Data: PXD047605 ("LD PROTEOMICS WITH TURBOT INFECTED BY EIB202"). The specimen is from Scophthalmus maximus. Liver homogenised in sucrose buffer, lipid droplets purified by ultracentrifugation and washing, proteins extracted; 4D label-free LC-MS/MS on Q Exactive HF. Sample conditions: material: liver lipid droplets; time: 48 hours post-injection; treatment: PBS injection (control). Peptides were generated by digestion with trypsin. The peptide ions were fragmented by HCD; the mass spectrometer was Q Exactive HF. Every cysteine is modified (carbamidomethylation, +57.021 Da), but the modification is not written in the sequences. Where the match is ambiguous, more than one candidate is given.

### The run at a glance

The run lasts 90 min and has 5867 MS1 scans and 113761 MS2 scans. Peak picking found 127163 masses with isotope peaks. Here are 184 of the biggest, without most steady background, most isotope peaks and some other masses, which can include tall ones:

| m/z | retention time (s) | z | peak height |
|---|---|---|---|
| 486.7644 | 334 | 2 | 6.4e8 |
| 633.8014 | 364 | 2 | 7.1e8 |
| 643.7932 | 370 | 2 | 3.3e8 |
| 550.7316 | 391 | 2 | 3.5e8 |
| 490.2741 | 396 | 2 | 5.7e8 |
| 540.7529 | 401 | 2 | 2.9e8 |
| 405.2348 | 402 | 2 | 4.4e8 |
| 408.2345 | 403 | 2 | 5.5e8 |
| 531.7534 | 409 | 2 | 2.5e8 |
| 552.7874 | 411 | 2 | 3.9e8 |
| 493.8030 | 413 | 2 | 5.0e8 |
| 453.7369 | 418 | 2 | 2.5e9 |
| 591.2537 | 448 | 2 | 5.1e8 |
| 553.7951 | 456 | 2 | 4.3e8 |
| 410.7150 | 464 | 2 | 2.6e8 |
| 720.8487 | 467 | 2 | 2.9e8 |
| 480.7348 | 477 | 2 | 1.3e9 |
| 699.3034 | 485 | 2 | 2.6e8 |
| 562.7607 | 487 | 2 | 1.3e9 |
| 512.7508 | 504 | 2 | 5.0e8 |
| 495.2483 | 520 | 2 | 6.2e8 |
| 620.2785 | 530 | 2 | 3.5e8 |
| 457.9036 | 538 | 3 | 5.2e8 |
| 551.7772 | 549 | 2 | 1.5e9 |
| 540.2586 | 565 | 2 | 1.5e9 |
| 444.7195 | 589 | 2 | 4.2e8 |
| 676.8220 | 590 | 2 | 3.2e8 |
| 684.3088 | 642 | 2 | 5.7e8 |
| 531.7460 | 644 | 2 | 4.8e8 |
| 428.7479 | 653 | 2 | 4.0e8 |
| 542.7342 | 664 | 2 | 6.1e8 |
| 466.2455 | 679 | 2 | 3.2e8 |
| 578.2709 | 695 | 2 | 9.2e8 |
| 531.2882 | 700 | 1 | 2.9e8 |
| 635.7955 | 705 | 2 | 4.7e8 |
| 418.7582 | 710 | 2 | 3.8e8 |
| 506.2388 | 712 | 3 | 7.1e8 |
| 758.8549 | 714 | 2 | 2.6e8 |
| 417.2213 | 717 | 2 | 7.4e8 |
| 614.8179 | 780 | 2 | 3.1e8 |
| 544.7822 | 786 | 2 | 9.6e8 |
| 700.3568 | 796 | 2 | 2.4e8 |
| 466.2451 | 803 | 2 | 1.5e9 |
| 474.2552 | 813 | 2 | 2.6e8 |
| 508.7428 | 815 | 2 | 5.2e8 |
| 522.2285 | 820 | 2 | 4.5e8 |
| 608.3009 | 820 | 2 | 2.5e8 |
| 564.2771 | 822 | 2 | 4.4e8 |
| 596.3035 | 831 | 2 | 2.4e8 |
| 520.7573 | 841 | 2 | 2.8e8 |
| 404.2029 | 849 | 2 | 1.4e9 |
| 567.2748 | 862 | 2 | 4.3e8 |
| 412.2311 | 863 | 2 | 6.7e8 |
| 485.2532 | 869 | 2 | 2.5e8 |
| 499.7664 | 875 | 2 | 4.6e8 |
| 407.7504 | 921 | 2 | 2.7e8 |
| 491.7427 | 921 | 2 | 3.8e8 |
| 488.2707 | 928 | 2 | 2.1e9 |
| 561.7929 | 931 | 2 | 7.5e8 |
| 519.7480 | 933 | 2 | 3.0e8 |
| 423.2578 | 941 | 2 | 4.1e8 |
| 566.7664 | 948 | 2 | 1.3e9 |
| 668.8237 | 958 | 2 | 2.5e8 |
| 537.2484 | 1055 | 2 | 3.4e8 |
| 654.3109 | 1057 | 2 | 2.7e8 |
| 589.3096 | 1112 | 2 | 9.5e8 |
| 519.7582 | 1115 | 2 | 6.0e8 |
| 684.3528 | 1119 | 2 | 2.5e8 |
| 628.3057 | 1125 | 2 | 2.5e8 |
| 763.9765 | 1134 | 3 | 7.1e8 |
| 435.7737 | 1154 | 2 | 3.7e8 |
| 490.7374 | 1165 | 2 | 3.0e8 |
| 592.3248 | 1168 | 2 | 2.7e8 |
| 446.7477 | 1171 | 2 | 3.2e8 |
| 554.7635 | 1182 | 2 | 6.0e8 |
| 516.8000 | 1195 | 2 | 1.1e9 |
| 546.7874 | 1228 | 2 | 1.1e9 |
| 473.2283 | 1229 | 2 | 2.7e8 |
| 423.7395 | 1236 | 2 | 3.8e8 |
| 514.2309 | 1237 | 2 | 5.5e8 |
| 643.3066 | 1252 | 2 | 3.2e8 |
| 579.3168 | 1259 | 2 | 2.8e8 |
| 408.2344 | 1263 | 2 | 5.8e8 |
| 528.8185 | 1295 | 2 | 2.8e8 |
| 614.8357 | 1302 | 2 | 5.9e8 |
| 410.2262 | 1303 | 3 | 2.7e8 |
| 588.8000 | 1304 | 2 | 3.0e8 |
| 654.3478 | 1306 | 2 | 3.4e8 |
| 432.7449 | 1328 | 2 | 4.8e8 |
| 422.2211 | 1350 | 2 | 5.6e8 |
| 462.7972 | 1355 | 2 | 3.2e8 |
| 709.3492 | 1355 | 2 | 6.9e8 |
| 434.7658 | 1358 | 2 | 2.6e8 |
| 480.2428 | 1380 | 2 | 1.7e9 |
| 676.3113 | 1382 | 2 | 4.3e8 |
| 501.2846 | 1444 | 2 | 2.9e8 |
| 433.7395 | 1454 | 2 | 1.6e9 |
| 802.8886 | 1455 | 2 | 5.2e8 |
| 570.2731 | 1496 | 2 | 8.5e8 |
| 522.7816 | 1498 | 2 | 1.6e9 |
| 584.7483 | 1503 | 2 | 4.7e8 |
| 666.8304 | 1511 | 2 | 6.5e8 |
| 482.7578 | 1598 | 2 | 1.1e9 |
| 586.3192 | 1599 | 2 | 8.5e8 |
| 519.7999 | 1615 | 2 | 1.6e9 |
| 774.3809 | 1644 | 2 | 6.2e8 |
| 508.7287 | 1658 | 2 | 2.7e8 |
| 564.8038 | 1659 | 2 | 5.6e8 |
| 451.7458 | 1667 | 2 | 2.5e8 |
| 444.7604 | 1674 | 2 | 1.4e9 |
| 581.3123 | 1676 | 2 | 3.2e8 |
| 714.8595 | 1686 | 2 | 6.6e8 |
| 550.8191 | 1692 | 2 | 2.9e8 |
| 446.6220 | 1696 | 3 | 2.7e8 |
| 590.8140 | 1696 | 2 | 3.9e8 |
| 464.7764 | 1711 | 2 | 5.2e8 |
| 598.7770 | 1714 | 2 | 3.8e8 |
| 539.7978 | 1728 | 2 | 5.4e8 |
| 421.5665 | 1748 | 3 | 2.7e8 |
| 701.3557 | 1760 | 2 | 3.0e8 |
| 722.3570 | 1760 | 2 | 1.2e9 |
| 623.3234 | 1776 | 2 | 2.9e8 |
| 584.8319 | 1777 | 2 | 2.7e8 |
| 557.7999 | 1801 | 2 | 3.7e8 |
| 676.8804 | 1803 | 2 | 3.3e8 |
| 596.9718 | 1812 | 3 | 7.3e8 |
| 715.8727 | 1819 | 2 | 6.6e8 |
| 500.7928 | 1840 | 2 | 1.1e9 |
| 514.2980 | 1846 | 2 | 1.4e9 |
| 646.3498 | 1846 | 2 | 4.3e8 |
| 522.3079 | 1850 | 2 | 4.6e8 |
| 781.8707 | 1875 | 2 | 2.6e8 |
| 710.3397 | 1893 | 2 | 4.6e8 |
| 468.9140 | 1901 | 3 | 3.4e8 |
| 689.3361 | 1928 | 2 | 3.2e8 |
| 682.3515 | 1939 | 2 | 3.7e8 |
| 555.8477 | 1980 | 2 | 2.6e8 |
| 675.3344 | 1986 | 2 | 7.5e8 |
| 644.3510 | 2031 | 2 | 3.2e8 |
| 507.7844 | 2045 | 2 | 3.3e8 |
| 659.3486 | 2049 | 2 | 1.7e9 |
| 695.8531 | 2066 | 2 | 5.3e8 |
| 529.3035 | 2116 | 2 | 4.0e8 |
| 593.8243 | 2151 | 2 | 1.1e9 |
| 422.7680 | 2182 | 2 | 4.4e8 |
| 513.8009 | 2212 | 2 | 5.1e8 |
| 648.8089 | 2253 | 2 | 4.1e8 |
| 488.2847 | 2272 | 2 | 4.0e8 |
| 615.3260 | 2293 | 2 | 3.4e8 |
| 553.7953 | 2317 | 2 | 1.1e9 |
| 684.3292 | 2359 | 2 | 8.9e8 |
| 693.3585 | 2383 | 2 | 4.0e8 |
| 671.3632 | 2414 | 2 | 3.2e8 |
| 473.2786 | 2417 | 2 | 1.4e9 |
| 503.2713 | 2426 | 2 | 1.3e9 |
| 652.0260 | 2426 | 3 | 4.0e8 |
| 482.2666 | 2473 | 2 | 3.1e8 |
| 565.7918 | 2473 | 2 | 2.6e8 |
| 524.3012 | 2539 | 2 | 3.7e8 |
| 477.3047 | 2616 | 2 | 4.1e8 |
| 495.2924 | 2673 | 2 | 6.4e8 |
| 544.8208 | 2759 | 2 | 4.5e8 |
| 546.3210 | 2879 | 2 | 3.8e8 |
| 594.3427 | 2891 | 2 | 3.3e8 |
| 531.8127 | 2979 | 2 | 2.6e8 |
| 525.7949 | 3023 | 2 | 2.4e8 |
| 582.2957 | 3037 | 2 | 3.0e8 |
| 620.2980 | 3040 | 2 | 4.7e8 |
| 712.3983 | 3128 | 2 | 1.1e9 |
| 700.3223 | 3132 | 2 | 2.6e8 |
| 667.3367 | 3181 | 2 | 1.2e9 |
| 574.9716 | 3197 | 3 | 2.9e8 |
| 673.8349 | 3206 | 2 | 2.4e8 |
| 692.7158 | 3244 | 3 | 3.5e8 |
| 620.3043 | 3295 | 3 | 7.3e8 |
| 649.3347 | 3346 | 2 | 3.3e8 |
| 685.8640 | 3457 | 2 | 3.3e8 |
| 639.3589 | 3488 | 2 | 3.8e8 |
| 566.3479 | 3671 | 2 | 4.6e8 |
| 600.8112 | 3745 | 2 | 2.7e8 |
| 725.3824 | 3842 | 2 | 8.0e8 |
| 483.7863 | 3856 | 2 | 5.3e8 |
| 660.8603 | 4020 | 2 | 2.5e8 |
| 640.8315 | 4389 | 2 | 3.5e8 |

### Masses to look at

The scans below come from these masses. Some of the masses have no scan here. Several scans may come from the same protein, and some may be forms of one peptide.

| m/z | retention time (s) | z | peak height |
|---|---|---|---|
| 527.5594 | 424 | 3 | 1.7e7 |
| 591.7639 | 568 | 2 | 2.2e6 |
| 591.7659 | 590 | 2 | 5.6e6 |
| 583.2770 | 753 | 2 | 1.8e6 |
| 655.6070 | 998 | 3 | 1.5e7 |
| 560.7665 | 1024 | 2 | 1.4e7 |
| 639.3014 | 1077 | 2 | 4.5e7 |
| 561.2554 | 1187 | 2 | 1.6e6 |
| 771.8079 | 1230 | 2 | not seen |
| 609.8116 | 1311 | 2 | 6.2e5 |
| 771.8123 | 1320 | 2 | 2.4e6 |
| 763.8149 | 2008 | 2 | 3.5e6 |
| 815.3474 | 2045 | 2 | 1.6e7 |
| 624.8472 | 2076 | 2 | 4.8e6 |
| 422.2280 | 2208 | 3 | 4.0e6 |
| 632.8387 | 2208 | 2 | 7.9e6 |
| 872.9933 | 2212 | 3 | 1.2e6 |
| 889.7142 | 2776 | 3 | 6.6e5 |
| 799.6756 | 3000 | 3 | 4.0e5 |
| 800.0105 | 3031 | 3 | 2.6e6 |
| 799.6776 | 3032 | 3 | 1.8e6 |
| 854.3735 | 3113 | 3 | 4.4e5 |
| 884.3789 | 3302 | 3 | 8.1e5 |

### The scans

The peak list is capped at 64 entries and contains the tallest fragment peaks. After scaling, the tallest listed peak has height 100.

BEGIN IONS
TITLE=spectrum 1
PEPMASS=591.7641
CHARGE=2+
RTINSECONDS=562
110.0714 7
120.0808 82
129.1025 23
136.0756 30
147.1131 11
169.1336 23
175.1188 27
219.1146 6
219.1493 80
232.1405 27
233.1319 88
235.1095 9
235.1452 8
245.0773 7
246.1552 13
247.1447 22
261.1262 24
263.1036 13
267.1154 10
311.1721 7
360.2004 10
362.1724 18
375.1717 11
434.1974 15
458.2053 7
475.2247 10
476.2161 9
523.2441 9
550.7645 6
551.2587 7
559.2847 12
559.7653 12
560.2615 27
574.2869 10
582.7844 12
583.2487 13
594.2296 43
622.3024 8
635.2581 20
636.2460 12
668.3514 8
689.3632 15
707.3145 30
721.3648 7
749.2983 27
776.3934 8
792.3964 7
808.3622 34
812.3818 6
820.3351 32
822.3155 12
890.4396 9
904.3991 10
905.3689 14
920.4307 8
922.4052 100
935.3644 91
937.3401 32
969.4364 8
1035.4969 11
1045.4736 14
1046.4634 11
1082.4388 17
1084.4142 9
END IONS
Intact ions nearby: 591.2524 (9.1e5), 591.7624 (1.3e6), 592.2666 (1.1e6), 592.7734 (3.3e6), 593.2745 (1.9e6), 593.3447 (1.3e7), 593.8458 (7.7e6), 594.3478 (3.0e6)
Assignment: M(+15.99)INTLCSN(+0.98)GR, 0.95
Source protein: Fibrillin-1 (SMAX5B_012734, A0A2U9BBN6)
Peak labels:
- 922.4052: y8
- 233.1319: a2
- 594.2296: y5
- 808.3622: y7
- 707.3145: y6
- 232.1405: y2
- 175.1188: y1
- 261.1262: b2
- 434.1974: y4
- 583.2487: parent-NH3^2
- 559.7653: parent-CH4SO^2
- 1035.4969: y9
- 375.1717: b3
- 904.3991: y8-H2O
- 476.2161: b4
- 311.1721: b3-CH4SO
- 458.2053: b4-H2O

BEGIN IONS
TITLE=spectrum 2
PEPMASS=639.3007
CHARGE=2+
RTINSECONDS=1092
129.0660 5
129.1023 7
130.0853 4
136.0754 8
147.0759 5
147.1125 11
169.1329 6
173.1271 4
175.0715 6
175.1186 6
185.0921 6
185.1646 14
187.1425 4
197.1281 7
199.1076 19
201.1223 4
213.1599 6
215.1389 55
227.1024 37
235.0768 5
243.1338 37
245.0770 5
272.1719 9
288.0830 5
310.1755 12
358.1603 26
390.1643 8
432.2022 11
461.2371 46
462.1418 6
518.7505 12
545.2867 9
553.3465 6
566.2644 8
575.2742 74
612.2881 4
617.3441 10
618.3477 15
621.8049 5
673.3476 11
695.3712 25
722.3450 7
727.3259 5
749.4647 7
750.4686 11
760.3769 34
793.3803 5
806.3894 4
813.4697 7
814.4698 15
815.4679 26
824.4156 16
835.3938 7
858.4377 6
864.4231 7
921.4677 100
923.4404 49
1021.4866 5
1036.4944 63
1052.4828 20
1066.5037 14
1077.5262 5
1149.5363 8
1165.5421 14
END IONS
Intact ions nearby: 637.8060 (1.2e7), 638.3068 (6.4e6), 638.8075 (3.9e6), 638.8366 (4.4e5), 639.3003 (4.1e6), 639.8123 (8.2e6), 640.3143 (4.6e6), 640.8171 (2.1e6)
Assignment: GAPEYSQLCPR, 0.99
Source protein: Fibrillin-1 (SMAX5B_012734, A0A2U9BBN6)
Peak labels:
- 575.2742: y9^2
- 923.4404: y7
- 760.3769: y6
- 1052.4828: y8
- 432.2022: y3
- 673.3476: y5
- 272.1719: y2
- 545.2867: y4
- 390.1643: int PEY
- 136.0754: imm Y
- 1149.5363: y9
- 566.2644: y9-H2O^2
- 175.1186: y1
- 129.0660: b2
Further peaks fit a co-eluting peptide: LEDPEGNTLYK (2+), giving y1 147.1125, b2 243.1338, y2 310.1755, b3 358.1603, y6 695.3712, y7 824.4156, y8 921.4677, y9 1036.4944, y10 1165.5421

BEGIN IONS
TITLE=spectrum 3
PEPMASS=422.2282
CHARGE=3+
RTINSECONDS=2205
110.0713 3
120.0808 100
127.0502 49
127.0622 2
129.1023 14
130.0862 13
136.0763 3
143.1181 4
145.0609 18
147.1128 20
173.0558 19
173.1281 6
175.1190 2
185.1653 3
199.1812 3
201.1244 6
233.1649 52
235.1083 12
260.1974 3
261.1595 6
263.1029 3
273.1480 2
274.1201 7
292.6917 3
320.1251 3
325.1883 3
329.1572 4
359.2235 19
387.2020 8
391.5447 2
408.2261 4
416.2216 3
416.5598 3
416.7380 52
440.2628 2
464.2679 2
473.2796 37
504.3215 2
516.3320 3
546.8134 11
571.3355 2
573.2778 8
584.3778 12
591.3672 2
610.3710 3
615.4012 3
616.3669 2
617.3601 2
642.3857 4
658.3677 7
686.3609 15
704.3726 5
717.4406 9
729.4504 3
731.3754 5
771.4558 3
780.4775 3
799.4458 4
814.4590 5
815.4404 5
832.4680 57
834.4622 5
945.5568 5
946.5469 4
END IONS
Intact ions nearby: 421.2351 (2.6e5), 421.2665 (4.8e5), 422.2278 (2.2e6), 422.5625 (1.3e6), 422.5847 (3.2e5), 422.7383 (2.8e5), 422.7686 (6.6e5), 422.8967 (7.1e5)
Assignment: GDFIN(+0.98)GRPFLK, 0.99
Source protein: Fibrillin-1 (SMAX5B_012734, A0A2U9BBN6)
Peak labels:
- 120.0808: imm F
- 832.4680: y7
- 416.7380: y7^2
- 233.1649: int FI-CO
- 473.2796: y8^2
- 147.1128: y1
- 173.0558: b2
- 359.2235: y6^2
- 145.0609: a2
- 129.1023: y1-H2O
- 130.0862: y1-NH3
- 235.1083: int DF-CO
- 546.8134: y9^2
- 717.4406: y6
- 261.1595: int FI
- 815.4404: y7-NH3
- 945.5568: y8
- 329.1572: int N(+0.98)GR
- 408.2261: y7-NH3^2
- 260.1974: y2
- 263.1029: int DF
- 320.1251: b3
- 416.5598: parent-H2O^3 isotope
- 416.2216: parent-H2O^3
- 504.3215: y4

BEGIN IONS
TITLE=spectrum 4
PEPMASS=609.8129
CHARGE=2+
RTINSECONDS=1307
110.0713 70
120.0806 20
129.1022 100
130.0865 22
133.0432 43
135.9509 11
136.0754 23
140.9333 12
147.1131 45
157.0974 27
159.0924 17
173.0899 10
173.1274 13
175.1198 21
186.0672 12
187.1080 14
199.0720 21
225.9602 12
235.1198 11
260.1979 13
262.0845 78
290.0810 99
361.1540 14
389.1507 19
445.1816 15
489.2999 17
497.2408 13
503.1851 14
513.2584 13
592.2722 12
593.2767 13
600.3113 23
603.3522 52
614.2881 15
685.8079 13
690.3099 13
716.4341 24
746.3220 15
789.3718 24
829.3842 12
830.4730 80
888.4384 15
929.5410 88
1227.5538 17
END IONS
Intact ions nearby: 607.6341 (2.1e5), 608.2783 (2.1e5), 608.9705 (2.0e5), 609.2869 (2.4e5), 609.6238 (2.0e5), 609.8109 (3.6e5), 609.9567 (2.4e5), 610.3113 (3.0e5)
Assignment: CEVNINGATLK, 0.99
Source protein: Fibrillin-1 (SMAX5B_012734, A0A2U9BBN6)
Peak labels:
- 129.1022: y1-H2O
- 290.0810: b2
- 929.5410: y9
- 830.4730: y8
- 262.0845: a2
- 603.3522: y6
- 147.1131: y1
- 133.0432: a1
- 716.4341: y7
- 130.0865: y1-NH3
- 389.1507: b3
- 489.2999: y5
- 361.1540: a3
- 503.1851: b4
- 260.1979: y2

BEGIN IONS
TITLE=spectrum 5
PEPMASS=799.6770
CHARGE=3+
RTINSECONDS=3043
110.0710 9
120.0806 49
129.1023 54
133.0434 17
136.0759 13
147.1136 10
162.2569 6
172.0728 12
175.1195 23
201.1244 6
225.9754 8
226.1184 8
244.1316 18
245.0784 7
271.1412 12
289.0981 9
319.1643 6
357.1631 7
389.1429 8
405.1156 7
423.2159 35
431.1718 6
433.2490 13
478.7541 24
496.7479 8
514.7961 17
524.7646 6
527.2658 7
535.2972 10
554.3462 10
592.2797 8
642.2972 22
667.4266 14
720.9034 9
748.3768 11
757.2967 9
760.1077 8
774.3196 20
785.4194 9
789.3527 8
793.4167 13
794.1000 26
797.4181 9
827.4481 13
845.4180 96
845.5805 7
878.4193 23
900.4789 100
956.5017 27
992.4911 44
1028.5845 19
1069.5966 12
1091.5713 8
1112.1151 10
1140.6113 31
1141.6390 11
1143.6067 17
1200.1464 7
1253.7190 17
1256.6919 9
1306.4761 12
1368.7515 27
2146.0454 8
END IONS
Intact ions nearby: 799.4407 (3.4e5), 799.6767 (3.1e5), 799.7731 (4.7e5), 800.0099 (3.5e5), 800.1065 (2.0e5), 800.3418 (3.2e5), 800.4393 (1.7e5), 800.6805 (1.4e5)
Assignment: GNVCEDVDECQVFPGVCIN(+0.98)GK, 0.95
Source protein: Fibrillin-1 (SMAX5B_012734, A0A2U9BBN6)
Peak labels:
- 845.4180: y8
- 129.1023: y1-H2O
- 120.0806: imm F
- 992.4911: y9
- 423.2159: y8^2
- 642.2972: int PGVCIN(+0.98)
- 774.3196: b7
- 133.0434: imm C(cam)
- 1306.4761: b11
- 172.0728: b2
- 271.1412: b3
- 748.3768: y7
- 147.1136: y1
- 757.2967: b7-NH3
- 496.7479: y9^2
- 1091.5713: y10
- 592.2797: y5
- 527.2658: int PGVCI
- 431.1718: b4
- 319.1643: y3

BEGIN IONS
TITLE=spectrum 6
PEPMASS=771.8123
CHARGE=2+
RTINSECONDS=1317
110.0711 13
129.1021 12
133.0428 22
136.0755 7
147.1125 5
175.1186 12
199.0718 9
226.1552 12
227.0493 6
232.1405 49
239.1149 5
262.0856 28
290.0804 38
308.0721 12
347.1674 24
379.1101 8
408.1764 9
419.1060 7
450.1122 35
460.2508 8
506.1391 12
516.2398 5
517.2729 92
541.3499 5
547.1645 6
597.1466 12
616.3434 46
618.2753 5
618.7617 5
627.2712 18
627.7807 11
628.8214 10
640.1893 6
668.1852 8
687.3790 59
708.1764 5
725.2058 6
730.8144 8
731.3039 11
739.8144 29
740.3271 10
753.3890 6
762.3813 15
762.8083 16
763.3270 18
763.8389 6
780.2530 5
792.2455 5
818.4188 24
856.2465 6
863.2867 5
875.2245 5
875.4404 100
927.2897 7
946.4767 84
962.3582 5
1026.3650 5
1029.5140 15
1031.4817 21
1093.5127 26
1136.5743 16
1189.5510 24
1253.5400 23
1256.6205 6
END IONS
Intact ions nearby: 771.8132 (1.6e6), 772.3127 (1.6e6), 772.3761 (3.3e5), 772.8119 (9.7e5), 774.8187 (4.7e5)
Assignment: CECM(+15.99)AGMAVGLDGR, 0.99
Source protein: Fibrillin-1 (SMAX5B_012734, A0A2U9BBN6)
Peak labels:
- 875.4404: y9
- 517.2729: y5
- 946.4767: y10
- 687.3790: y7
- 232.1405: y2
- 616.3434: y6
- 290.0804: b2
- 450.1122: b3
- 739.8144: parent-CH4SO^2
- 262.0856: a2
- 1093.5127: y11
- 818.4188: y8
- 1189.5510: y12-CH4SO
- 347.1674: y3
- 1253.5400: y12
- 133.0428: a1
- 627.2712: y12^2
- 762.8083: parent-H2O^2
- 1029.5140: y11-CH4SO
- 308.0721: int CM(+15.99)
- 597.1466: b4
- 175.1186: y1
- 668.1852: b5
- 379.1101: int CM(+15.99)A
- 460.2508: y4
- 927.2897: b8
- 725.2058: b6
- 856.2465: b7
- 640.1893: a5
- 962.3582: b9-CH4SO
- 618.7617: y12-NH3^2
- 792.2455: b7-CH4SO
- 618.2753: y12-H2O^2
- 863.2867: b8-CH4SO

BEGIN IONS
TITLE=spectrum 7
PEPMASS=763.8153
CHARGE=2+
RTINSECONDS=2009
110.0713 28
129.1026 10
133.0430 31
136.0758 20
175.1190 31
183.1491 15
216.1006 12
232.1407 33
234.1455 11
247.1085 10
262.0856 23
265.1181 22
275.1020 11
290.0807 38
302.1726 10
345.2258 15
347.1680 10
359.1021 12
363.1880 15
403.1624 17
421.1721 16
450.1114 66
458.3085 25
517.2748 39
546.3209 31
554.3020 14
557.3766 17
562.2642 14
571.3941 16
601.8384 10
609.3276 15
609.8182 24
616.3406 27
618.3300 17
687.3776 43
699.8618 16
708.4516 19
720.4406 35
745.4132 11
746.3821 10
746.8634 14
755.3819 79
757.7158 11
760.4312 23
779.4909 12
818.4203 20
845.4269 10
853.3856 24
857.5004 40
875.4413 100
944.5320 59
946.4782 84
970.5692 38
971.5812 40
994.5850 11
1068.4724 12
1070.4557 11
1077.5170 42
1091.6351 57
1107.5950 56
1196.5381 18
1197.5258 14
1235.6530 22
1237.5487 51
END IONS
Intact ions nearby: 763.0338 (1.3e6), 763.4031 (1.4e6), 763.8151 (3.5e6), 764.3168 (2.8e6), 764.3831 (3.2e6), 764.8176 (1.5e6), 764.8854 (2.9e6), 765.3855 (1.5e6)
Relative to scan 6, this peptide measures about 15.99 Da lighter. Recurring here: scan 6's y2, y3, y5, y6, y7, y8, y9 and y10. Moved by the same mass: that scan's y11 to 1077.5170, y12 to 1237.5487.
Assignment: CECMAGMAVGLDGR, 0.99
Source protein: Fibrillin-1 (SMAX5B_012734, A0A2U9BBN6)
Peak labels:
- 875.4413: y9
- 946.4782: y10
- 450.1114: b3
- 1237.5487: y12
- 687.3776: y7
- 1077.5170: y11
- 517.2748: y5
- 290.0807: b2
- 232.1407: y2
- 133.0430: a1
- 175.1190: y1
- 616.3406: y6
- 262.0856: a2
- 818.4203: y8
- 347.1680: y3
Further peaks fit a co-eluting peptide: EYQYSHYVIGLR (2+), giving y3 345.2258, b3 421.1721, y4 458.3085, y5 557.3766, y6 720.4406, y7 857.5004, y8 944.5320, b8 1070.4557, y9 1107.5950, y10 1235.6530

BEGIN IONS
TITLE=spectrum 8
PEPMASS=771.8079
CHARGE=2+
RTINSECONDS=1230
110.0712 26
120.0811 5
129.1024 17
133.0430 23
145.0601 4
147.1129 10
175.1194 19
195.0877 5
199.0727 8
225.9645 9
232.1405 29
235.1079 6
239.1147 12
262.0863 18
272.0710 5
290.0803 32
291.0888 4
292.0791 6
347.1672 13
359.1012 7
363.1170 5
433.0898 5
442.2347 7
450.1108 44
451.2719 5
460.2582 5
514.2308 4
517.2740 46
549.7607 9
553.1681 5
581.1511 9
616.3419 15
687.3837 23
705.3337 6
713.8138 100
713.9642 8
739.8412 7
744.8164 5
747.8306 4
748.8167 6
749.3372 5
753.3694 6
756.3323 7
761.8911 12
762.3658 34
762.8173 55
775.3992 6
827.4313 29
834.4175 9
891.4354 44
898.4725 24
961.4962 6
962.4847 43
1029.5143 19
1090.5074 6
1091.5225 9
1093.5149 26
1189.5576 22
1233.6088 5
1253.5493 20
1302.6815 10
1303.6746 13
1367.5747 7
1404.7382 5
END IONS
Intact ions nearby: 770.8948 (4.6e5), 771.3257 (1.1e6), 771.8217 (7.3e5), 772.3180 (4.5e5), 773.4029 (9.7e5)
The same precursor as scan 6. A modification may sit on another residue here, which would move the fragments between the two sites. Shared peaks include scan 6's y2, y3, y4, y5, y6, y7, y11 and y12.
Assignment: CECMAGM(+15.99)AVGLDGR, 0.90
Source protein: Fibrillin-1 (SMAX5B_012734, A0A2U9BBN6)
Peak labels:
- 762.8173: parent-H2O^2
- 517.2740: y5
- 450.1108: b3
- 891.4354: y9
- 962.4847: y10
- 290.0803: b2
- 232.1405: y2
- 1093.5149: y11
- 898.4725: y10-CH4SO
- 687.3837: y7
- 133.0430: a1
- 1253.5493: y12
- 175.1194: y1
- 1029.5143: y11-CH4SO
- 262.0863: a2
- 616.3419: y6
- 347.1672: y3
- 834.4175: y8
- 581.1511: b4
- 442.2347: y4-H2O
- 292.0791: int CM
- 272.0710: b2-H2O
- 460.2582: y4
- 363.1170: int CMA

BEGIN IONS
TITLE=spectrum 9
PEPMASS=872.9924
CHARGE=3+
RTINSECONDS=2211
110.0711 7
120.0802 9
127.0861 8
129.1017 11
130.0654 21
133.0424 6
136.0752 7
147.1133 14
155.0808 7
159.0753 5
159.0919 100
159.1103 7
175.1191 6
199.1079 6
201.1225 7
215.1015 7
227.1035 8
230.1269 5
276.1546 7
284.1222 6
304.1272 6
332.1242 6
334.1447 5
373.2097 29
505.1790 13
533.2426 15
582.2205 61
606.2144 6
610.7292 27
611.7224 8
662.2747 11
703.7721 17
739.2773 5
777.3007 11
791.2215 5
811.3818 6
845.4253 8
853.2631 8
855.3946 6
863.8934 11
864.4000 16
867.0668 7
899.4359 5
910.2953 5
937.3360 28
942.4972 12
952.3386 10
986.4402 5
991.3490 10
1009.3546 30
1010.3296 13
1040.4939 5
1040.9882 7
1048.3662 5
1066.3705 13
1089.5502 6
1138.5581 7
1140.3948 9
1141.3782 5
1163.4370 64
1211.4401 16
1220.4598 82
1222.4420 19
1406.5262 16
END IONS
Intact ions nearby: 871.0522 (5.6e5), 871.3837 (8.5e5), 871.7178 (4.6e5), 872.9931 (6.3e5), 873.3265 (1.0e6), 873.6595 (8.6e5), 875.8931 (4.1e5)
Assignment: VDACCCSVGMAWGPECDECPEK, 0.99
Source protein: Fibrillin-1 (SMAX5B_012734, A0A2U9BBN6)
Peak labels:
- 159.0919: imm W
- 1220.4598: y10
- 1163.4370: y9
- 582.2205: y9^2
- 1009.3546: b9
- 373.2097: y3
- 937.3360: y7
- 610.7292: y10^2
- 703.7721: y11^2
- 1211.4401: b11
- 1406.5262: y11
- 533.2426: y4
- 147.1133: y1
- 1066.3705: y8
- 129.1017: y1-H2O
- 777.3007: y6
- 662.2747: y5
- 991.3490: b9-H2O
- 952.3386: b8
- 1140.3948: b10
- 127.0861: int GP-CO
- 853.2631: b7
- 227.1035: int PE
- 215.1015: b2
- 276.1546: y2
- 155.0808: int GP
- 133.0424: imm C(cam)
- 199.1079: int PE-CO
- 284.1222: int GPE
- 1048.3662: y8-H2O
- 739.2773: y12^2

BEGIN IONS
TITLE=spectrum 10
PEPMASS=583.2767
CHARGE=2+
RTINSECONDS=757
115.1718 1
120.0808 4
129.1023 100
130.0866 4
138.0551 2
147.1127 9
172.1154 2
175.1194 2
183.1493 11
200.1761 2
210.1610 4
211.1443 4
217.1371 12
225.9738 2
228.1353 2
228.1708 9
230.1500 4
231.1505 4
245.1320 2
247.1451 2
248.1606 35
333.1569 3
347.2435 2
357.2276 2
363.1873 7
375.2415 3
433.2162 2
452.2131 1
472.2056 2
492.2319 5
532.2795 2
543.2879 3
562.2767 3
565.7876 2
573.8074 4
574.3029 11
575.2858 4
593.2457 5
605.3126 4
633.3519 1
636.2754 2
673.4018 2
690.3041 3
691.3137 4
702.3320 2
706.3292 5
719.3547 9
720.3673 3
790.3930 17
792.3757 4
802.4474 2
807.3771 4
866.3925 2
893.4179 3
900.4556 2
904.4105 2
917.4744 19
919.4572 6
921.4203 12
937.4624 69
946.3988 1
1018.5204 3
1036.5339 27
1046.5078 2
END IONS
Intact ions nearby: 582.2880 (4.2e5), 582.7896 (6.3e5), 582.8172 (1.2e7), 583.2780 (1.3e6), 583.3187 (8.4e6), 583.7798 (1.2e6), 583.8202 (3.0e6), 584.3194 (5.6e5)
Assignment: MINTLCSNGR, 0.90
Source protein: Fibrillin-1 (SMAX5B_012734, A0A2U9BBN6)
Peak labels:
- 217.1371: a2
- 921.4203: y8
- 706.3292: y6
- 593.2457: y5
- 807.3771: y7
- 175.1194: y1
- 433.2162: y4
- 245.1320: b2
- 452.2131: y8-H2O^2
Further peaks fit a co-eluting peptide: KVFANLEDTK (2+), giving y1 147.1127, b2 228.1708, y2 248.1606, y3 363.1873, b3 375.2415, y4 492.2319, y5 605.3126, b6 673.4018, y6 719.3547, y7 790.3930, b7 802.4474, b8 917.4744, y8 937.4624, b9 1018.5204, y9 1036.5339

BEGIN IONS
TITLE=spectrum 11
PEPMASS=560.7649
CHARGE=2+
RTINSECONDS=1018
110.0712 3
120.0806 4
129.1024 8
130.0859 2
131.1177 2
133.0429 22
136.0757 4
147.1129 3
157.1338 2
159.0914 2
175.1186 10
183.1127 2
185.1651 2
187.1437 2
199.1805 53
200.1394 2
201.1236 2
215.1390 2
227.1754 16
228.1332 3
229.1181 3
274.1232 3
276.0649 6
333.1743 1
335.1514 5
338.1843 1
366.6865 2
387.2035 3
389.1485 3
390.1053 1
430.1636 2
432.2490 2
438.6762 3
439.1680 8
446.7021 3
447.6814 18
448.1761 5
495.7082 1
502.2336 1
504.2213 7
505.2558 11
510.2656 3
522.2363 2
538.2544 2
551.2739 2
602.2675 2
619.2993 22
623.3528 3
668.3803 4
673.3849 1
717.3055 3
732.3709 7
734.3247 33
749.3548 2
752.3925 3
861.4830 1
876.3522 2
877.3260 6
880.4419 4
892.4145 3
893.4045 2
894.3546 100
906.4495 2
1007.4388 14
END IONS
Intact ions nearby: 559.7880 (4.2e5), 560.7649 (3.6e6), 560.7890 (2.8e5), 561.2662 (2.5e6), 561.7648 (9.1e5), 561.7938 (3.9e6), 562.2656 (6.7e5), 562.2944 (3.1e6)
Assignment: LLCDNGLCR, 0.99
Source protein: Fibrillin-1 (SMAX5B_012734, A0A2U9BBN6)
Peak labels:
- 894.3546: y7
- 199.1805: a2
- 734.3247: y6
- 133.0429: imm C(cam)
- 619.2993: y5
- 447.6814: y7^2
- 227.1754: b2
- 1007.4388: y8
- 505.2558: y4
- 175.1186: y1
- 439.1680: y7-NH3^2
- 504.2213: y8^2
- 276.0649: int CD
- 877.3260: y7-NH3
- 335.1514: y2
- 387.2035: b3
- 274.1232: int LC
- 438.6762: y7-H2O^2
- 389.1485: int LCD
- 717.3055: y6-NH3
- 876.3522: y7-H2O
- 602.2675: y5-NH3
- 502.2336: b4
- 390.1053: int CDN
- 495.7082: y8-NH3^2

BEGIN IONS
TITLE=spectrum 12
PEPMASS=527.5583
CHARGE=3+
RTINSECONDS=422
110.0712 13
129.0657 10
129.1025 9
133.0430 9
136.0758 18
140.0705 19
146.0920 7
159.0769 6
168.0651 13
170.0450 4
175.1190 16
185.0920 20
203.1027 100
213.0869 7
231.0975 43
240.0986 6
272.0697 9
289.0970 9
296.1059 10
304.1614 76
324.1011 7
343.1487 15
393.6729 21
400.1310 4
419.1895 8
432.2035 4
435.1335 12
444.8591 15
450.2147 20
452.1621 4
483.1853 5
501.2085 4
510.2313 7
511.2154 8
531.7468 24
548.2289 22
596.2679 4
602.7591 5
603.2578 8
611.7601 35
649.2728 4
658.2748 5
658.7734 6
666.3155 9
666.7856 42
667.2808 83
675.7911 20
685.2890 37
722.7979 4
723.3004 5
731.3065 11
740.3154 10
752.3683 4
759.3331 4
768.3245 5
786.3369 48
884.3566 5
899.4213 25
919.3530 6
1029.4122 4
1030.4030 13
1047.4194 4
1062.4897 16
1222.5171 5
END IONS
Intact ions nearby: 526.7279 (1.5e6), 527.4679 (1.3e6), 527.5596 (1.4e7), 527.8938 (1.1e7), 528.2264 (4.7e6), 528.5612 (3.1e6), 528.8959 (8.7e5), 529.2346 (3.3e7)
Assignment: TEQCYLTHEDER, 0.99
Source protein: Fibrillin-1 (SMAX5B_012734, A0A2U9BBN6)
Peak labels:
- 203.1027: a2
- 667.2808: y5-H2O
- 304.1614: y2
- 786.3369: y6
- 231.0975: b2
- 666.7856: y10-H2O^2
- 685.2890: y5
- 611.7601: y9^2
- 899.4213: y7
- 531.7468: y8^2
- 548.2289: y4
- 393.6729: y6^2
- 675.7911: y10^2
- 450.2147: y7^2
- 136.0758: imm Y
- 175.1190: y1
- 1062.4897: y8
- 343.1487: y5^2
- 110.0712: imm H
- 731.3065: y11-H2O^2
- 296.1059: int CY-CO
- 740.3154: y11^2
- 289.0970: int QC
- 133.0430: imm C(cam)
- 603.2578: y9-H2O^2 isotope
- 419.1895: y3
- 213.0869: b2-H2O
- 324.1011: int CY
- 602.7591: y9-H2O^2
- 483.1853: int THED
- 1222.5171: y9
- 768.3245: y6-H2O
- 452.1621: int QCY

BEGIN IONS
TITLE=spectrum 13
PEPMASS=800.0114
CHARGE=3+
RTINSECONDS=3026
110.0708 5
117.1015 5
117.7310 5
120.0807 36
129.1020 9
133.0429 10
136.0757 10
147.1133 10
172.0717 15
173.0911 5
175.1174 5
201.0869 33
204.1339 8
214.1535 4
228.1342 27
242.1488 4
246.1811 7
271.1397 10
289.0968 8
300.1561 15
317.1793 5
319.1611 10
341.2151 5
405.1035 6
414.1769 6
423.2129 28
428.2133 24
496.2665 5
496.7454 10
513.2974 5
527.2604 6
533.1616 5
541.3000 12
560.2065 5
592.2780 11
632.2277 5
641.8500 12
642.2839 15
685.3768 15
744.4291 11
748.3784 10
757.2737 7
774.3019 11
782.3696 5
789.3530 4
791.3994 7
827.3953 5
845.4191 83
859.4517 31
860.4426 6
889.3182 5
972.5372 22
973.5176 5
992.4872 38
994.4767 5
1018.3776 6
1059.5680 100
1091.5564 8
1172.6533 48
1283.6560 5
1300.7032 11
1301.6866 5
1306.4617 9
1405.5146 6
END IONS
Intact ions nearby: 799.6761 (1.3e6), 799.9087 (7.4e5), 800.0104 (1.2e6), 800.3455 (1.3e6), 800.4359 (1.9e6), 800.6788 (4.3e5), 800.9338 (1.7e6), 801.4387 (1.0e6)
Assignment: GNVCEDVDECQVFPGVCIN(+0.98)GK as its M+1 isotope, 0.75
Source protein: Fibrillin-1 (SMAX5B_012734, A0A2U9BBN6), if the peptide is right
Peak labels:
- 845.4191: y8
- 992.4872: y9
- 120.0807: imm F
- 423.2129: y8^2
- 172.0717: b2
- 774.3019: b7
- 592.2780: y5
- 271.1397: b3
- 496.7454: y9^2
- 147.1133: y1
- 319.1611: y3
- 133.0429: imm C(cam)
- 129.1020: y1-H2O
- 1306.4617: b11
- 204.1339: y2
- 1091.5564: y10
- 757.2737: b7-NH3
- 414.1769: int PGVC
- 1018.3776: b9
- 527.2604: int PGVCI
- 560.2065: b5

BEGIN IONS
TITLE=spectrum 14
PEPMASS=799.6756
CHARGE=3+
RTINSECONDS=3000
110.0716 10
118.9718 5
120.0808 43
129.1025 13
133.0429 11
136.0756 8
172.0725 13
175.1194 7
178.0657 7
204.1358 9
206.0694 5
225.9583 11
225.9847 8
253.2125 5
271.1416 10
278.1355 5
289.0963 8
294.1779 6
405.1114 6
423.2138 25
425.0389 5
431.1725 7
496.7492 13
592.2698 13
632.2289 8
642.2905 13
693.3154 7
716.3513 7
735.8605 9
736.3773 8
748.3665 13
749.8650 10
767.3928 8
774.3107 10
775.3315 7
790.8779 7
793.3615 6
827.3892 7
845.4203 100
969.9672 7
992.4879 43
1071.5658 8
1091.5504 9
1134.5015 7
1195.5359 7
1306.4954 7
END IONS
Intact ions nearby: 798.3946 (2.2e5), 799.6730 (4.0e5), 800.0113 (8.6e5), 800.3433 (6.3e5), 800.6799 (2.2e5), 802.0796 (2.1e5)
Same precursor as scan 5. Recurring here: that scan's b7, y5, y7, y8, y8^2, y9, y9^2 and y10.
Assignment: GNVCEDVDECQVFPGVCIN(+0.98)GK, 0.95
Source protein: Fibrillin-1 (SMAX5B_012734, A0A2U9BBN6)
Peak labels:
- 845.4203: y8
- 120.0808: imm F
- 992.4879: y9
- 423.2138: y8^2
- 496.7492: y9^2
- 642.2905: int PGVCIN(+0.98)
- 129.1025: y1-H2O
- 172.0725: b2
- 592.2698: y5
- 748.3665: y7
- 133.0429: imm C(cam)
- 774.3107: b7
- 271.1416: b3
- 1091.5504: y10
- 204.1358: y2
- 289.0963: int CQ
- 431.1725: b4
- 405.1114: int CED

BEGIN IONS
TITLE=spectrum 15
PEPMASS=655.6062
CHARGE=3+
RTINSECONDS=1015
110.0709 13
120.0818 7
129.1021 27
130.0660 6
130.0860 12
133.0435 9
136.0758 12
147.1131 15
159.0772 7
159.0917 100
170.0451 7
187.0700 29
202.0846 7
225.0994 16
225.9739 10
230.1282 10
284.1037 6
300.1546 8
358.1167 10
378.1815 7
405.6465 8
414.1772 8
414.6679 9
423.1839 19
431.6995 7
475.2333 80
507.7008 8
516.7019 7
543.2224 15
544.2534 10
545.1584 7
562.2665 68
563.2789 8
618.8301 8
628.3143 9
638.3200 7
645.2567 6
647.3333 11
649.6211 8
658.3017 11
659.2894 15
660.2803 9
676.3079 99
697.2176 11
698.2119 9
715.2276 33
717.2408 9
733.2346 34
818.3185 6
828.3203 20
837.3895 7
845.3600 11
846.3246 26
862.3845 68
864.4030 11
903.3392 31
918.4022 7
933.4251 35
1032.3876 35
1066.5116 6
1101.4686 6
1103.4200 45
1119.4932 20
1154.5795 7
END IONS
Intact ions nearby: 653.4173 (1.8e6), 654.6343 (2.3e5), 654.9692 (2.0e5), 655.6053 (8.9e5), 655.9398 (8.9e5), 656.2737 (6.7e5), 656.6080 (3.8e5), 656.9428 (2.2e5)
Assignment: SHCCSTLGEAWNSPCAK, 0.99
Source protein: Fibrillin-1 (SMAX5B_012734, A0A2U9BBN6)
Peak labels:
- 159.0917: imm W
- 676.3079: y6
- 475.2333: y4
- 862.3845: y7
- 562.2665: y5
- 1103.4200: b10
- 1032.3876: b9
- 933.4251: y8
- 733.2346: b6
- 715.2276: b6-H2O
- 903.3392: b8
- 187.0700: int GE
- 129.1021: y1-H2O
- 846.3246: b7
- 1119.4932: y10
- 828.3203: b7-H2O
- 423.1839: y7-NH3^2
- 225.0994: b2
- 659.2894: y6-NH3
- 147.1131: y1
- 110.0709: imm H
- 130.0860: y1-NH3
- 658.3017: y6-H2O
- 845.3600: y7-NH3
- 544.2534: y5-H2O
- 358.1167: b6-H2O^2
- 133.0435: imm C(cam)
- 507.7008: b9-H2O^2
- 300.1546: int LGE
- 378.1815: y3
- 431.6995: y7^2
- 545.1584: b4
- 159.0772: int GE-CO
- 516.7019: b9^2
- 202.0846: int NS
- 645.2567: b11^2
- 1101.4686: y10-H2O

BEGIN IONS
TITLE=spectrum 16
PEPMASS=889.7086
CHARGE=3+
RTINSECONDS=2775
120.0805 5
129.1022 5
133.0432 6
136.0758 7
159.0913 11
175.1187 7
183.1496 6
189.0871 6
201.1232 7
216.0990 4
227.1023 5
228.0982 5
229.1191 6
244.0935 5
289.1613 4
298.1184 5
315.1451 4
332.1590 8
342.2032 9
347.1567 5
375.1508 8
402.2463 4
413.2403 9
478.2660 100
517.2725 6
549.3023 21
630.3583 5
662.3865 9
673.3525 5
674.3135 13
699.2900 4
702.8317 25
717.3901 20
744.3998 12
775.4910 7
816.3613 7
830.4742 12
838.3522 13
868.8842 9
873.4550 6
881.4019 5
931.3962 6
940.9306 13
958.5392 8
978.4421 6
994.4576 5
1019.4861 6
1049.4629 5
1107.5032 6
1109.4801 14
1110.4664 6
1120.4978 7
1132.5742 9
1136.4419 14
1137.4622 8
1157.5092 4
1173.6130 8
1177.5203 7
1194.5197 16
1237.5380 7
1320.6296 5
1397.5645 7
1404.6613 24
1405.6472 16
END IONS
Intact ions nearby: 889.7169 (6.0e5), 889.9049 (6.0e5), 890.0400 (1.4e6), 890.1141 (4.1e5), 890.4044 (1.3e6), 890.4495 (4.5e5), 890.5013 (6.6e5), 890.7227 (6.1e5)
Assignment: DINECALDPEICQN(+0.98)GVCENM(+15.99)LR, 0.90
Source protein: Fibrillin-1 (SMAX5B_012734, A0A2U9BBN6)
Peak labels:
- 1109.4801: y9
- 838.3522: y6
- 868.8842: y14^2
- 175.1187: y1
- 201.1232: a2
- 1397.5645: y11
- 816.3613: b7
- 1237.5380: y10
- 133.0432: imm C(cam)
- 229.1191: b2
- 931.3962: b8
- 994.4576: y8
- 1157.5092: b10
- 699.2900: y11^2

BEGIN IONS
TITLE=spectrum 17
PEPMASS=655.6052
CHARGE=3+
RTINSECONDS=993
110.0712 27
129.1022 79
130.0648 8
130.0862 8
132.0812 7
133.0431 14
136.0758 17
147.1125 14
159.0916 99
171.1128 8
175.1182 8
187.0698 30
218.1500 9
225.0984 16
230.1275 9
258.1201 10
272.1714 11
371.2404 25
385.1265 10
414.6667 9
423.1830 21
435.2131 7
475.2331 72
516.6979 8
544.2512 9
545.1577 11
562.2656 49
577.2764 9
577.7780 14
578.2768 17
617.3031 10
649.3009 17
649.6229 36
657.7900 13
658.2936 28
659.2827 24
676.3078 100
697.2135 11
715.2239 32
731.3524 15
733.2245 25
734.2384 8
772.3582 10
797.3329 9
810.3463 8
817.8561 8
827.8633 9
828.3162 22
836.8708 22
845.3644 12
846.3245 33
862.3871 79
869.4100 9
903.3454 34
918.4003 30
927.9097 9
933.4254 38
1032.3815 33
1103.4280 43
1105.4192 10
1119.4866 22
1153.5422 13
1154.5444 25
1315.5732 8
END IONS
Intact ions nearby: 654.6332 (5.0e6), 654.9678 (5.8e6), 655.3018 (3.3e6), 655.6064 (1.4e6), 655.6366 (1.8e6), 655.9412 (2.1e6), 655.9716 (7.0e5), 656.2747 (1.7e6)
Same precursor as scan 15 and at about the same time. Recurring here: scan 15's b10, y1, y4, y5, y6, y7, y8 and y10.
Assignment: SHCCSTLGEAWNSPCAK, 0.99
Source protein: Fibrillin-1 (SMAX5B_012734, A0A2U9BBN6)
Peak labels:
- 676.3078: y6
- 159.0916: imm W
- 129.1022: y1-H2O
- 862.3871: y7
- 475.2331: y4
- 562.2656: y5
- 1103.4280: b10
- 933.4254: y8
- 903.3454: b8
- 1032.3815: b9
- 846.3245: b7
- 715.2239: b6-H2O
- 187.0698: int GE
- 658.2936: y6-H2O
- 110.0712: imm H
- 659.2827: y6-NH3
- 828.3162: b7-H2O
- 1119.4866: y10
- 423.1830: y7-NH3^2
- 225.0984: b2
- 147.1125: y1
- 133.0431: imm C(cam)
- 845.3644: y7-NH3
- 545.1577: b4
- 385.1265: b3
- 218.1500: y2
- 544.2512: y5-H2O
- 171.1128: int LG
- 130.0862: y1-NH3
- 516.6979: b9^2
Further peaks fit a co-eluting peptide: KYEDICPSTHNMDVPR (3+), giving y1 175.1182, y2 272.1714, y3 371.2404, y5 617.3031, y6 731.3524, y10 1153.5422

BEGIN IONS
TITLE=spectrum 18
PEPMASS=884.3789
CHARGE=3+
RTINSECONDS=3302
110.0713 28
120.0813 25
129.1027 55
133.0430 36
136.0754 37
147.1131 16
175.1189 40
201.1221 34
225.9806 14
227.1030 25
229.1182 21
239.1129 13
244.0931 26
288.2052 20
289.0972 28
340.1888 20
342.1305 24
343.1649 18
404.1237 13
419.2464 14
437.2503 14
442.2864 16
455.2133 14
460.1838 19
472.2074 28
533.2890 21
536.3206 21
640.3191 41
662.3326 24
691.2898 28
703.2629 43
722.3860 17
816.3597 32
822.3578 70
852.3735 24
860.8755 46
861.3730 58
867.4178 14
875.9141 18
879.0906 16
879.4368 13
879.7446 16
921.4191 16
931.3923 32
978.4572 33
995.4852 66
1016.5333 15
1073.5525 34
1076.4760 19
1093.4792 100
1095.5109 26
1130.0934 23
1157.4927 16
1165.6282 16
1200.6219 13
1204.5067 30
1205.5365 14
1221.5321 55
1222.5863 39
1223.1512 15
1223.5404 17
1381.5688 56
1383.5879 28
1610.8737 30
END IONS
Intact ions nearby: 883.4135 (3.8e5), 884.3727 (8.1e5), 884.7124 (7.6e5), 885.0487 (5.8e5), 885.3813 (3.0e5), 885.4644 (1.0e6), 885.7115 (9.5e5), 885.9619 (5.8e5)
Compared with scan 16, this peptide measures about 15.99 Da lighter. Shared peaks include that scan's b2, b7, b8, b10 and y1. Moved by the same mass: scan 16's y6 to 822.3578, y8 to 978.4572, y9 to 1093.4792, y10 to 1221.5321, y11 to 1381.5688.
Assignment: DINECALDPEICQN(+0.98)GVCENMLR, 0.99
Source protein: Fibrillin-1 (SMAX5B_012734, A0A2U9BBN6)
Peak labels:
- 1093.4792: y9
- 822.3578: y6
- 861.3730: y14^2 isotope
- 1381.5688: y11
- 1221.5321: y10
- 860.8755: y14^2
- 703.2629: b6
- 175.1189: y1
- 133.0430: imm C(cam)
- 201.1221: a2
- 978.4572: y8
- 931.3923: b8
- 816.3597: b7
- 1204.5067: y10-NH3
- 472.2074: b4
- 691.2898: y11^2
- 289.0972: int CQ
- 244.0931: int NE
- 227.1030: int PE
- 662.3326: y5
- 852.3735: y14-NH3^2
- 342.1305: int DPE
- 533.2890: y4
- 229.1182: b2
- 340.1888: int PEI
- 288.2052: y2
- 343.1649: b3
- 921.4191: y7
- 1157.4927: b10
- 455.2133: int LDPE
- 419.2464: y3
- 404.1237: int NEC

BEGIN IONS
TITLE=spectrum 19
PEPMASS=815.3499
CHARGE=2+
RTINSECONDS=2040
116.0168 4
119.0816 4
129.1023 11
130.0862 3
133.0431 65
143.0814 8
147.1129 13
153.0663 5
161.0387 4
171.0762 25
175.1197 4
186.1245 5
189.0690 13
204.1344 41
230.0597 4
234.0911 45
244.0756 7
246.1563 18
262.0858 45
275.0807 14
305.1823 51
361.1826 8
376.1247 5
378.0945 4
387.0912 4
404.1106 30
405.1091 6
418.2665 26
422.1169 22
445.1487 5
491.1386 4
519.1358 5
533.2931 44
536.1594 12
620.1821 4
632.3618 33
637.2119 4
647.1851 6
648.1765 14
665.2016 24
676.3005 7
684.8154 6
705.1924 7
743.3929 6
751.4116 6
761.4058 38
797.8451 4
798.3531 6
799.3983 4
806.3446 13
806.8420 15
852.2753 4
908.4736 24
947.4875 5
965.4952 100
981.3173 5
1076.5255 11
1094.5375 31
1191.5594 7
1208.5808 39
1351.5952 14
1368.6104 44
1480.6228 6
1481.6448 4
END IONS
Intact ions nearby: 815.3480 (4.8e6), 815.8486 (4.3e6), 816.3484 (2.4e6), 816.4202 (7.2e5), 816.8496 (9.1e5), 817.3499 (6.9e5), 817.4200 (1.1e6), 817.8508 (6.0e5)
Assignment: CTCNEGFEVDLTGK, 0.99
Source protein: Fibrillin-1 (SMAX5B_012734, A0A2U9BBN6)
Peak labels:
- 965.4952: y9
- 133.0431: a1
- 305.1823: y3
- 234.0911: a2
- 262.0858: b2
- 533.2931: y5
- 1368.6104: y12
- 204.1344: y2
- 1208.5808: y11
- 761.4058: y7
- 632.3618: y6
- 1094.5375: y10
- 404.1106: b3-H2O
- 418.2665: y4
- 908.4736: y8
- 665.2016: b5
- 422.1169: b3
- 806.8420: parent-NH3^2
- 648.1765: b5-NH3
- 1351.5952: y12-NH3
- 275.0807: int CN
- 147.1129: y1
- 806.3446: parent-H2O^2
- 536.1594: b4
- 129.1023: y1-H2O
- 1076.5255: y10-H2O
- 244.0756: b2-H2O
- 676.3005: y12-NH3^2
- 705.1924: b6-NH3
- 1191.5594: y11-NH3
- 684.8154: y12^2
- 743.3929: y7-H2O
- 947.4875: y9-H2O
- 981.3173: b8-NH3
- 519.1358: b4-NH3
- 186.1245: y2-H2O
- 637.2119: a5
- 130.0862: y1-NH3

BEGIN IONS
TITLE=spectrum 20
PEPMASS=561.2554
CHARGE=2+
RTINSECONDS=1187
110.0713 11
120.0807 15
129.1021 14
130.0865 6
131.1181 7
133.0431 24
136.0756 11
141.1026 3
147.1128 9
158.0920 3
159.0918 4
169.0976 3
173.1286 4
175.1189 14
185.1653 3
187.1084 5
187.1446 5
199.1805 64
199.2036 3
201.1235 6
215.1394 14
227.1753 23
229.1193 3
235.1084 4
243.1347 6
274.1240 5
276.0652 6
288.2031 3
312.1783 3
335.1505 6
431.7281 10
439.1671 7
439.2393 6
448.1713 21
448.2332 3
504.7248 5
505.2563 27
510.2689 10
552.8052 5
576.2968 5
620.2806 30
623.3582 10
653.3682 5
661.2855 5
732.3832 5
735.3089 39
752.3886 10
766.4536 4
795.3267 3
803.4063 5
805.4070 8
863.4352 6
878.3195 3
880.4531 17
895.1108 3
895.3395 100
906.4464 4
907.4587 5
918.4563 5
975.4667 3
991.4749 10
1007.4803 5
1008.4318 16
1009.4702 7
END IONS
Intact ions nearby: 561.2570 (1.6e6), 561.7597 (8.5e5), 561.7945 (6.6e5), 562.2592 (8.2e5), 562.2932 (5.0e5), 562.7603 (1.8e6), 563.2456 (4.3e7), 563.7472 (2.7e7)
Compared with scan 11, this peptide measures about 0.98 Da heavier. Shared peaks include that scan's b2, y1, y2 and y4. Shifted by that mass, divided by the ion's charge: that scan's y5 to 620.2806, y6 to 735.3089, y7 to 895.3395, y7^2 to 448.1713, y8 to 1008.4318.
Assignment: LLCDN(+0.98)GLCR, 0.99
Source protein: Fibrillin-1 (SMAX5B_012734, A0A2U9BBN6)
Peak labels:
- 895.3395: y7
- 199.1805: a2
- 735.3089: y6
- 620.2806: y5
- 505.2563: y4
- 133.0431: imm C(cam)
- 227.1753: b2
- 448.1713: y7^2
- 1008.4318: y8
- 175.1189: y1
- 439.1671: y7-H2O^2
- 276.0652: int CD
- 335.1505: y2
- 274.1240: int LC
- 878.3195: y7-NH3
- 448.2332: y3
- 158.0920: y1-NH3

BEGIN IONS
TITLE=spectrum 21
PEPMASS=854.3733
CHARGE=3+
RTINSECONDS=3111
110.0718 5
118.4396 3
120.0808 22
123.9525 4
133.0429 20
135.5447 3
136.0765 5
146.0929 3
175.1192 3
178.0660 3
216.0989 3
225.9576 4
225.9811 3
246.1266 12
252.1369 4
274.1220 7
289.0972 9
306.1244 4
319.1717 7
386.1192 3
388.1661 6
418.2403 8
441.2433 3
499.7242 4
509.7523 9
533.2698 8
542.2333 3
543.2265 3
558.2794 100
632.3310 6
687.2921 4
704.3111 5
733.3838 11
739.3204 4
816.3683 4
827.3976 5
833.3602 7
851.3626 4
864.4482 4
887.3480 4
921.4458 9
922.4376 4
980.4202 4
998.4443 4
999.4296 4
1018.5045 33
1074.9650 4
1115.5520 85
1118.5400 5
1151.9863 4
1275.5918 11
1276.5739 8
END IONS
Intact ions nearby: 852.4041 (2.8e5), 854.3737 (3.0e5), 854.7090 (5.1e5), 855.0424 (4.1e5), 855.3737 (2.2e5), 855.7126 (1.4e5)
Assignment: CINTAGSFFCQCPPGMTVDVSGR, 0.99
Source protein: Fibrillin-1 (SMAX5B_012734, A0A2U9BBN6)
Peak labels:
- 558.2794: y11^2
- 1115.5520: y11
- 1018.5045: y10
- 120.0808: imm F
- 133.0429: a1
- 246.1266: a2
- 1275.5918: y12
- 733.3838: y7
- 509.7523: y10^2
- 921.4458: y9
- 289.0972: int CQ
- 418.2403: y4
- 533.2698: y5
- 319.1717: y3
- 274.1220: b2
- 833.3602: b8-H2O
- 388.1661: b3
- 632.3310: y6
- 704.3111: b7
- 851.3626: b8
- 998.4443: b9
- 980.4202: b9-H2O
- 542.2333: b5-H2O
- 543.2265: b5-NH3
- 175.1192: y1
- 216.0989: int NT

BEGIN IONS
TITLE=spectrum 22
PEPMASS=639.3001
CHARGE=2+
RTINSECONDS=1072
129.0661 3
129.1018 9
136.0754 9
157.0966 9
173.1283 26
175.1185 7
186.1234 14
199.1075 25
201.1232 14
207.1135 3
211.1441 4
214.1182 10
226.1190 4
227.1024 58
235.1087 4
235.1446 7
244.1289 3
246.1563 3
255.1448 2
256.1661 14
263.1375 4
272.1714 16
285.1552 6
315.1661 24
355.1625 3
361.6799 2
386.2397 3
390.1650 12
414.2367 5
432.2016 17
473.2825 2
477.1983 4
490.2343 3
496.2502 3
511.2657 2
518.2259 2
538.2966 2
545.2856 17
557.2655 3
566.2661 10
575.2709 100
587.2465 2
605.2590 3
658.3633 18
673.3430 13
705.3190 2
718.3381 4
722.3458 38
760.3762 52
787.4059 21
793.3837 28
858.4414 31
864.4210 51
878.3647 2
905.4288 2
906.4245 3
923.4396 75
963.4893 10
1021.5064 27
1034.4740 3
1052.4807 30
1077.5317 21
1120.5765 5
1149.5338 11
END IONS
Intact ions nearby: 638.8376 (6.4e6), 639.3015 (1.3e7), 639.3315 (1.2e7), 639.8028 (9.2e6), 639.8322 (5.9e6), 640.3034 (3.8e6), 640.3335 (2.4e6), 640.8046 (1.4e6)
The same precursor as scan 2 and at about the same time. Recurring here: scan 2's y3, y4, y5, y6, y7, y8, y9 and y9^2.
Assignment: GAPEYSQLCPR, 0.99
Source protein: Fibrillin-1 (SMAX5B_012734, A0A2U9BBN6)
Peak labels:
- 575.2709: y9^2
- 923.4396: y7
- 227.1024: int PE
- 760.3762: y6
- 1052.4807: y8
- 199.1075: int PE-CO
- 432.2016: y3
- 545.2856: y4
- 272.1714: y2
- 673.3430: y5
- 390.1650: int PEY
- 1149.5338: y9
- 566.2661: y9-H2O^2
- 136.0754: imm Y
- 175.1185: y1
- 718.3381: int PEYSQL
- 226.1190: b3
- 477.1983: int PEYS
- 129.0661: b2
- 1034.4740: y8-H2O
- 605.2590: b6
- 355.1625: b4
- 518.2259: b5
- 587.2465: b6-H2O
- 255.1448: y2-NH3
- 905.4288: y7-H2O

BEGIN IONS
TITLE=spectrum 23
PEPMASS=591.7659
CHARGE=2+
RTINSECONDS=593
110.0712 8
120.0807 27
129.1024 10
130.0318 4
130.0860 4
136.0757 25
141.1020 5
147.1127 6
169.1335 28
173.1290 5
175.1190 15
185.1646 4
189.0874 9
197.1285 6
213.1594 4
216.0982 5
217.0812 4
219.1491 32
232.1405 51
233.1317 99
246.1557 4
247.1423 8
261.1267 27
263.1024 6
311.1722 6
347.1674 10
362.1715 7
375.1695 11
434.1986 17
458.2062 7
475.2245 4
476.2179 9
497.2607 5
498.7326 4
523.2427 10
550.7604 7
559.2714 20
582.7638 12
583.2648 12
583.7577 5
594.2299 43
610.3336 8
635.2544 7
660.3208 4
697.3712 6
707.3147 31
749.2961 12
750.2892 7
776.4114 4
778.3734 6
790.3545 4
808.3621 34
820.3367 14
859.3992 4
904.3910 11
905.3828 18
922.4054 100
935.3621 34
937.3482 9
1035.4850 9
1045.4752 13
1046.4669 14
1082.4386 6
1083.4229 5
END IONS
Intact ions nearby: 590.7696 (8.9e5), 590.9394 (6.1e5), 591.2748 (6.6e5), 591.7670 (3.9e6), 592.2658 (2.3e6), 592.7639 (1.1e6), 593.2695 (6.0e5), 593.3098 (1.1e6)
Same precursor as scan 1. Shared peaks include that scan's y1, y2, y4, y5, y6, y7, y8 and y9.
Assignment: M(+15.99)INTLCSN(+0.98)GR, 0.99
Source protein: Fibrillin-1 (SMAX5B_012734, A0A2U9BBN6)
Peak labels:
- 922.4054: y8
- 233.1317: a2
- 232.1405: y2
- 594.2299: y5
- 808.3621: y7
- 707.3147: y6
- 261.1267: b2
- 905.3828: y8-NH3
- 434.1986: y4
- 175.1190: y1
- 583.2648: parent-H2O^2 isotope
- 582.7638: parent-H2O^2
- 375.1695: b3
- 904.3910: y8-H2O
- 347.1674: y3
- 476.2179: b4
- 1035.4850: y9
- 458.2062: b4-H2O
- 311.1722: b3-CH4SO
- 197.1285: b2-CH4SO
- 216.0982: int NT
- 790.3545: y7-H2O

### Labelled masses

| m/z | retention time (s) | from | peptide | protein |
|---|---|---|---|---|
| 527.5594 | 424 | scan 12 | TEQCYLTHEDER | Fibrillin-1 (A0A2U9BBN6) |
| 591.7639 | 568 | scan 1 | M(+15.99)INTLCSN(+0.98)GR | Fibrillin-1 (A0A2U9BBN6) |
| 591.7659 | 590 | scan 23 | M(+15.99)INTLCSN(+0.98)GR | Fibrillin-1 (A0A2U9BBN6) |
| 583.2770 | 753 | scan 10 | MINTLCSNGR | Fibrillin-1 (A0A2U9BBN6) |
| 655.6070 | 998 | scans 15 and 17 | SHCCSTLGEAWNSPCAK | Fibrillin-1 (A0A2U9BBN6) |
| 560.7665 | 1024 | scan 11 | LLCDNGLCR | Fibrillin-1 (A0A2U9BBN6) |
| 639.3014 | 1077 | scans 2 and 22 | GAPEYSQLCPR | Fibrillin-1 (A0A2U9BBN6) |
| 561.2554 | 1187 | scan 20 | LLCDN(+0.98)GLCR | Fibrillin-1 (A0A2U9BBN6) |
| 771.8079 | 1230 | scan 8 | CECMAGM(+15.99)AVGLDGR | Fibrillin-1 (A0A2U9BBN6) |
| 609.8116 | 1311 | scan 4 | CEVNINGATLK | Fibrillin-1 (A0A2U9BBN6) |
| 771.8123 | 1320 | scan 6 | CECM(+15.99)AGMAVGLDGR | Fibrillin-1 (A0A2U9BBN6) |
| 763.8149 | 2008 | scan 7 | CECMAGMAVGLDGR | Fibrillin-1 (A0A2U9BBN6) |
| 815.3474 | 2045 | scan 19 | CTCNEGFEVDLTGK | Fibrillin-1 (A0A2U9BBN6) |
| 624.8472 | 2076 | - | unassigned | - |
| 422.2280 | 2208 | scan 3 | GDFIN(+0.98)GRPFLK | Fibrillin-1 (A0A2U9BBN6) |
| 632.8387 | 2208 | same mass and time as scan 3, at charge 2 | GDFIN(+0.98)GRPFLK | Fibrillin-1 (A0A2U9BBN6) |
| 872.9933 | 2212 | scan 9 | VDACCCSVGMAWGPECDECPEK | Fibrillin-1 (A0A2U9BBN6) |
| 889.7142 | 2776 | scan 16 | DINECALDPEICQN(+0.98)GVCENM(+15.99)LR | Fibrillin-1 (A0A2U9BBN6) |
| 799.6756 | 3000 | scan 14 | GNVCEDVDECQVFPGVCIN(+0.98)GK | Fibrillin-1 (A0A2U9BBN6) |
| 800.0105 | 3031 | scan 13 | GNVCEDVDECQVFPGVCIN(+0.98)GK as its M+1 isotope (uncertain) | Fibrillin-1 (A0A2U9BBN6), if the peptide is right |
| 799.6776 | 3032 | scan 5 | GNVCEDVDECQVFPGVCIN(+0.98)GK | Fibrillin-1 (A0A2U9BBN6) |
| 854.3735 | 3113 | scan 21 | CINTAGSFFCQCPPGMTVDVSGR | Fibrillin-1 (A0A2U9BBN6) |
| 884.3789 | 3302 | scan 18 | DINECALDPEICQN(+0.98)GVCENMLR | Fibrillin-1 (A0A2U9BBN6) |

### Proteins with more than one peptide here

- Scans 1, 2, 3, 4, 5, 6, 7, 8, 9, 10, 11, 12, 14, 15, 16, 17, 18, 19, 20, 21, 22 and 23: 13 peptides of Fibrillin-1 (SMAX5B_012734, A0A2U9BBN6). These scans cover residues 678-691, 764-785, 789-802, 815-823, 903-930, 946-989, 996-1007, 1018-1050, 1058-1068 and 1075-1084 of its 2913 residues. Scan 13 may belong here too.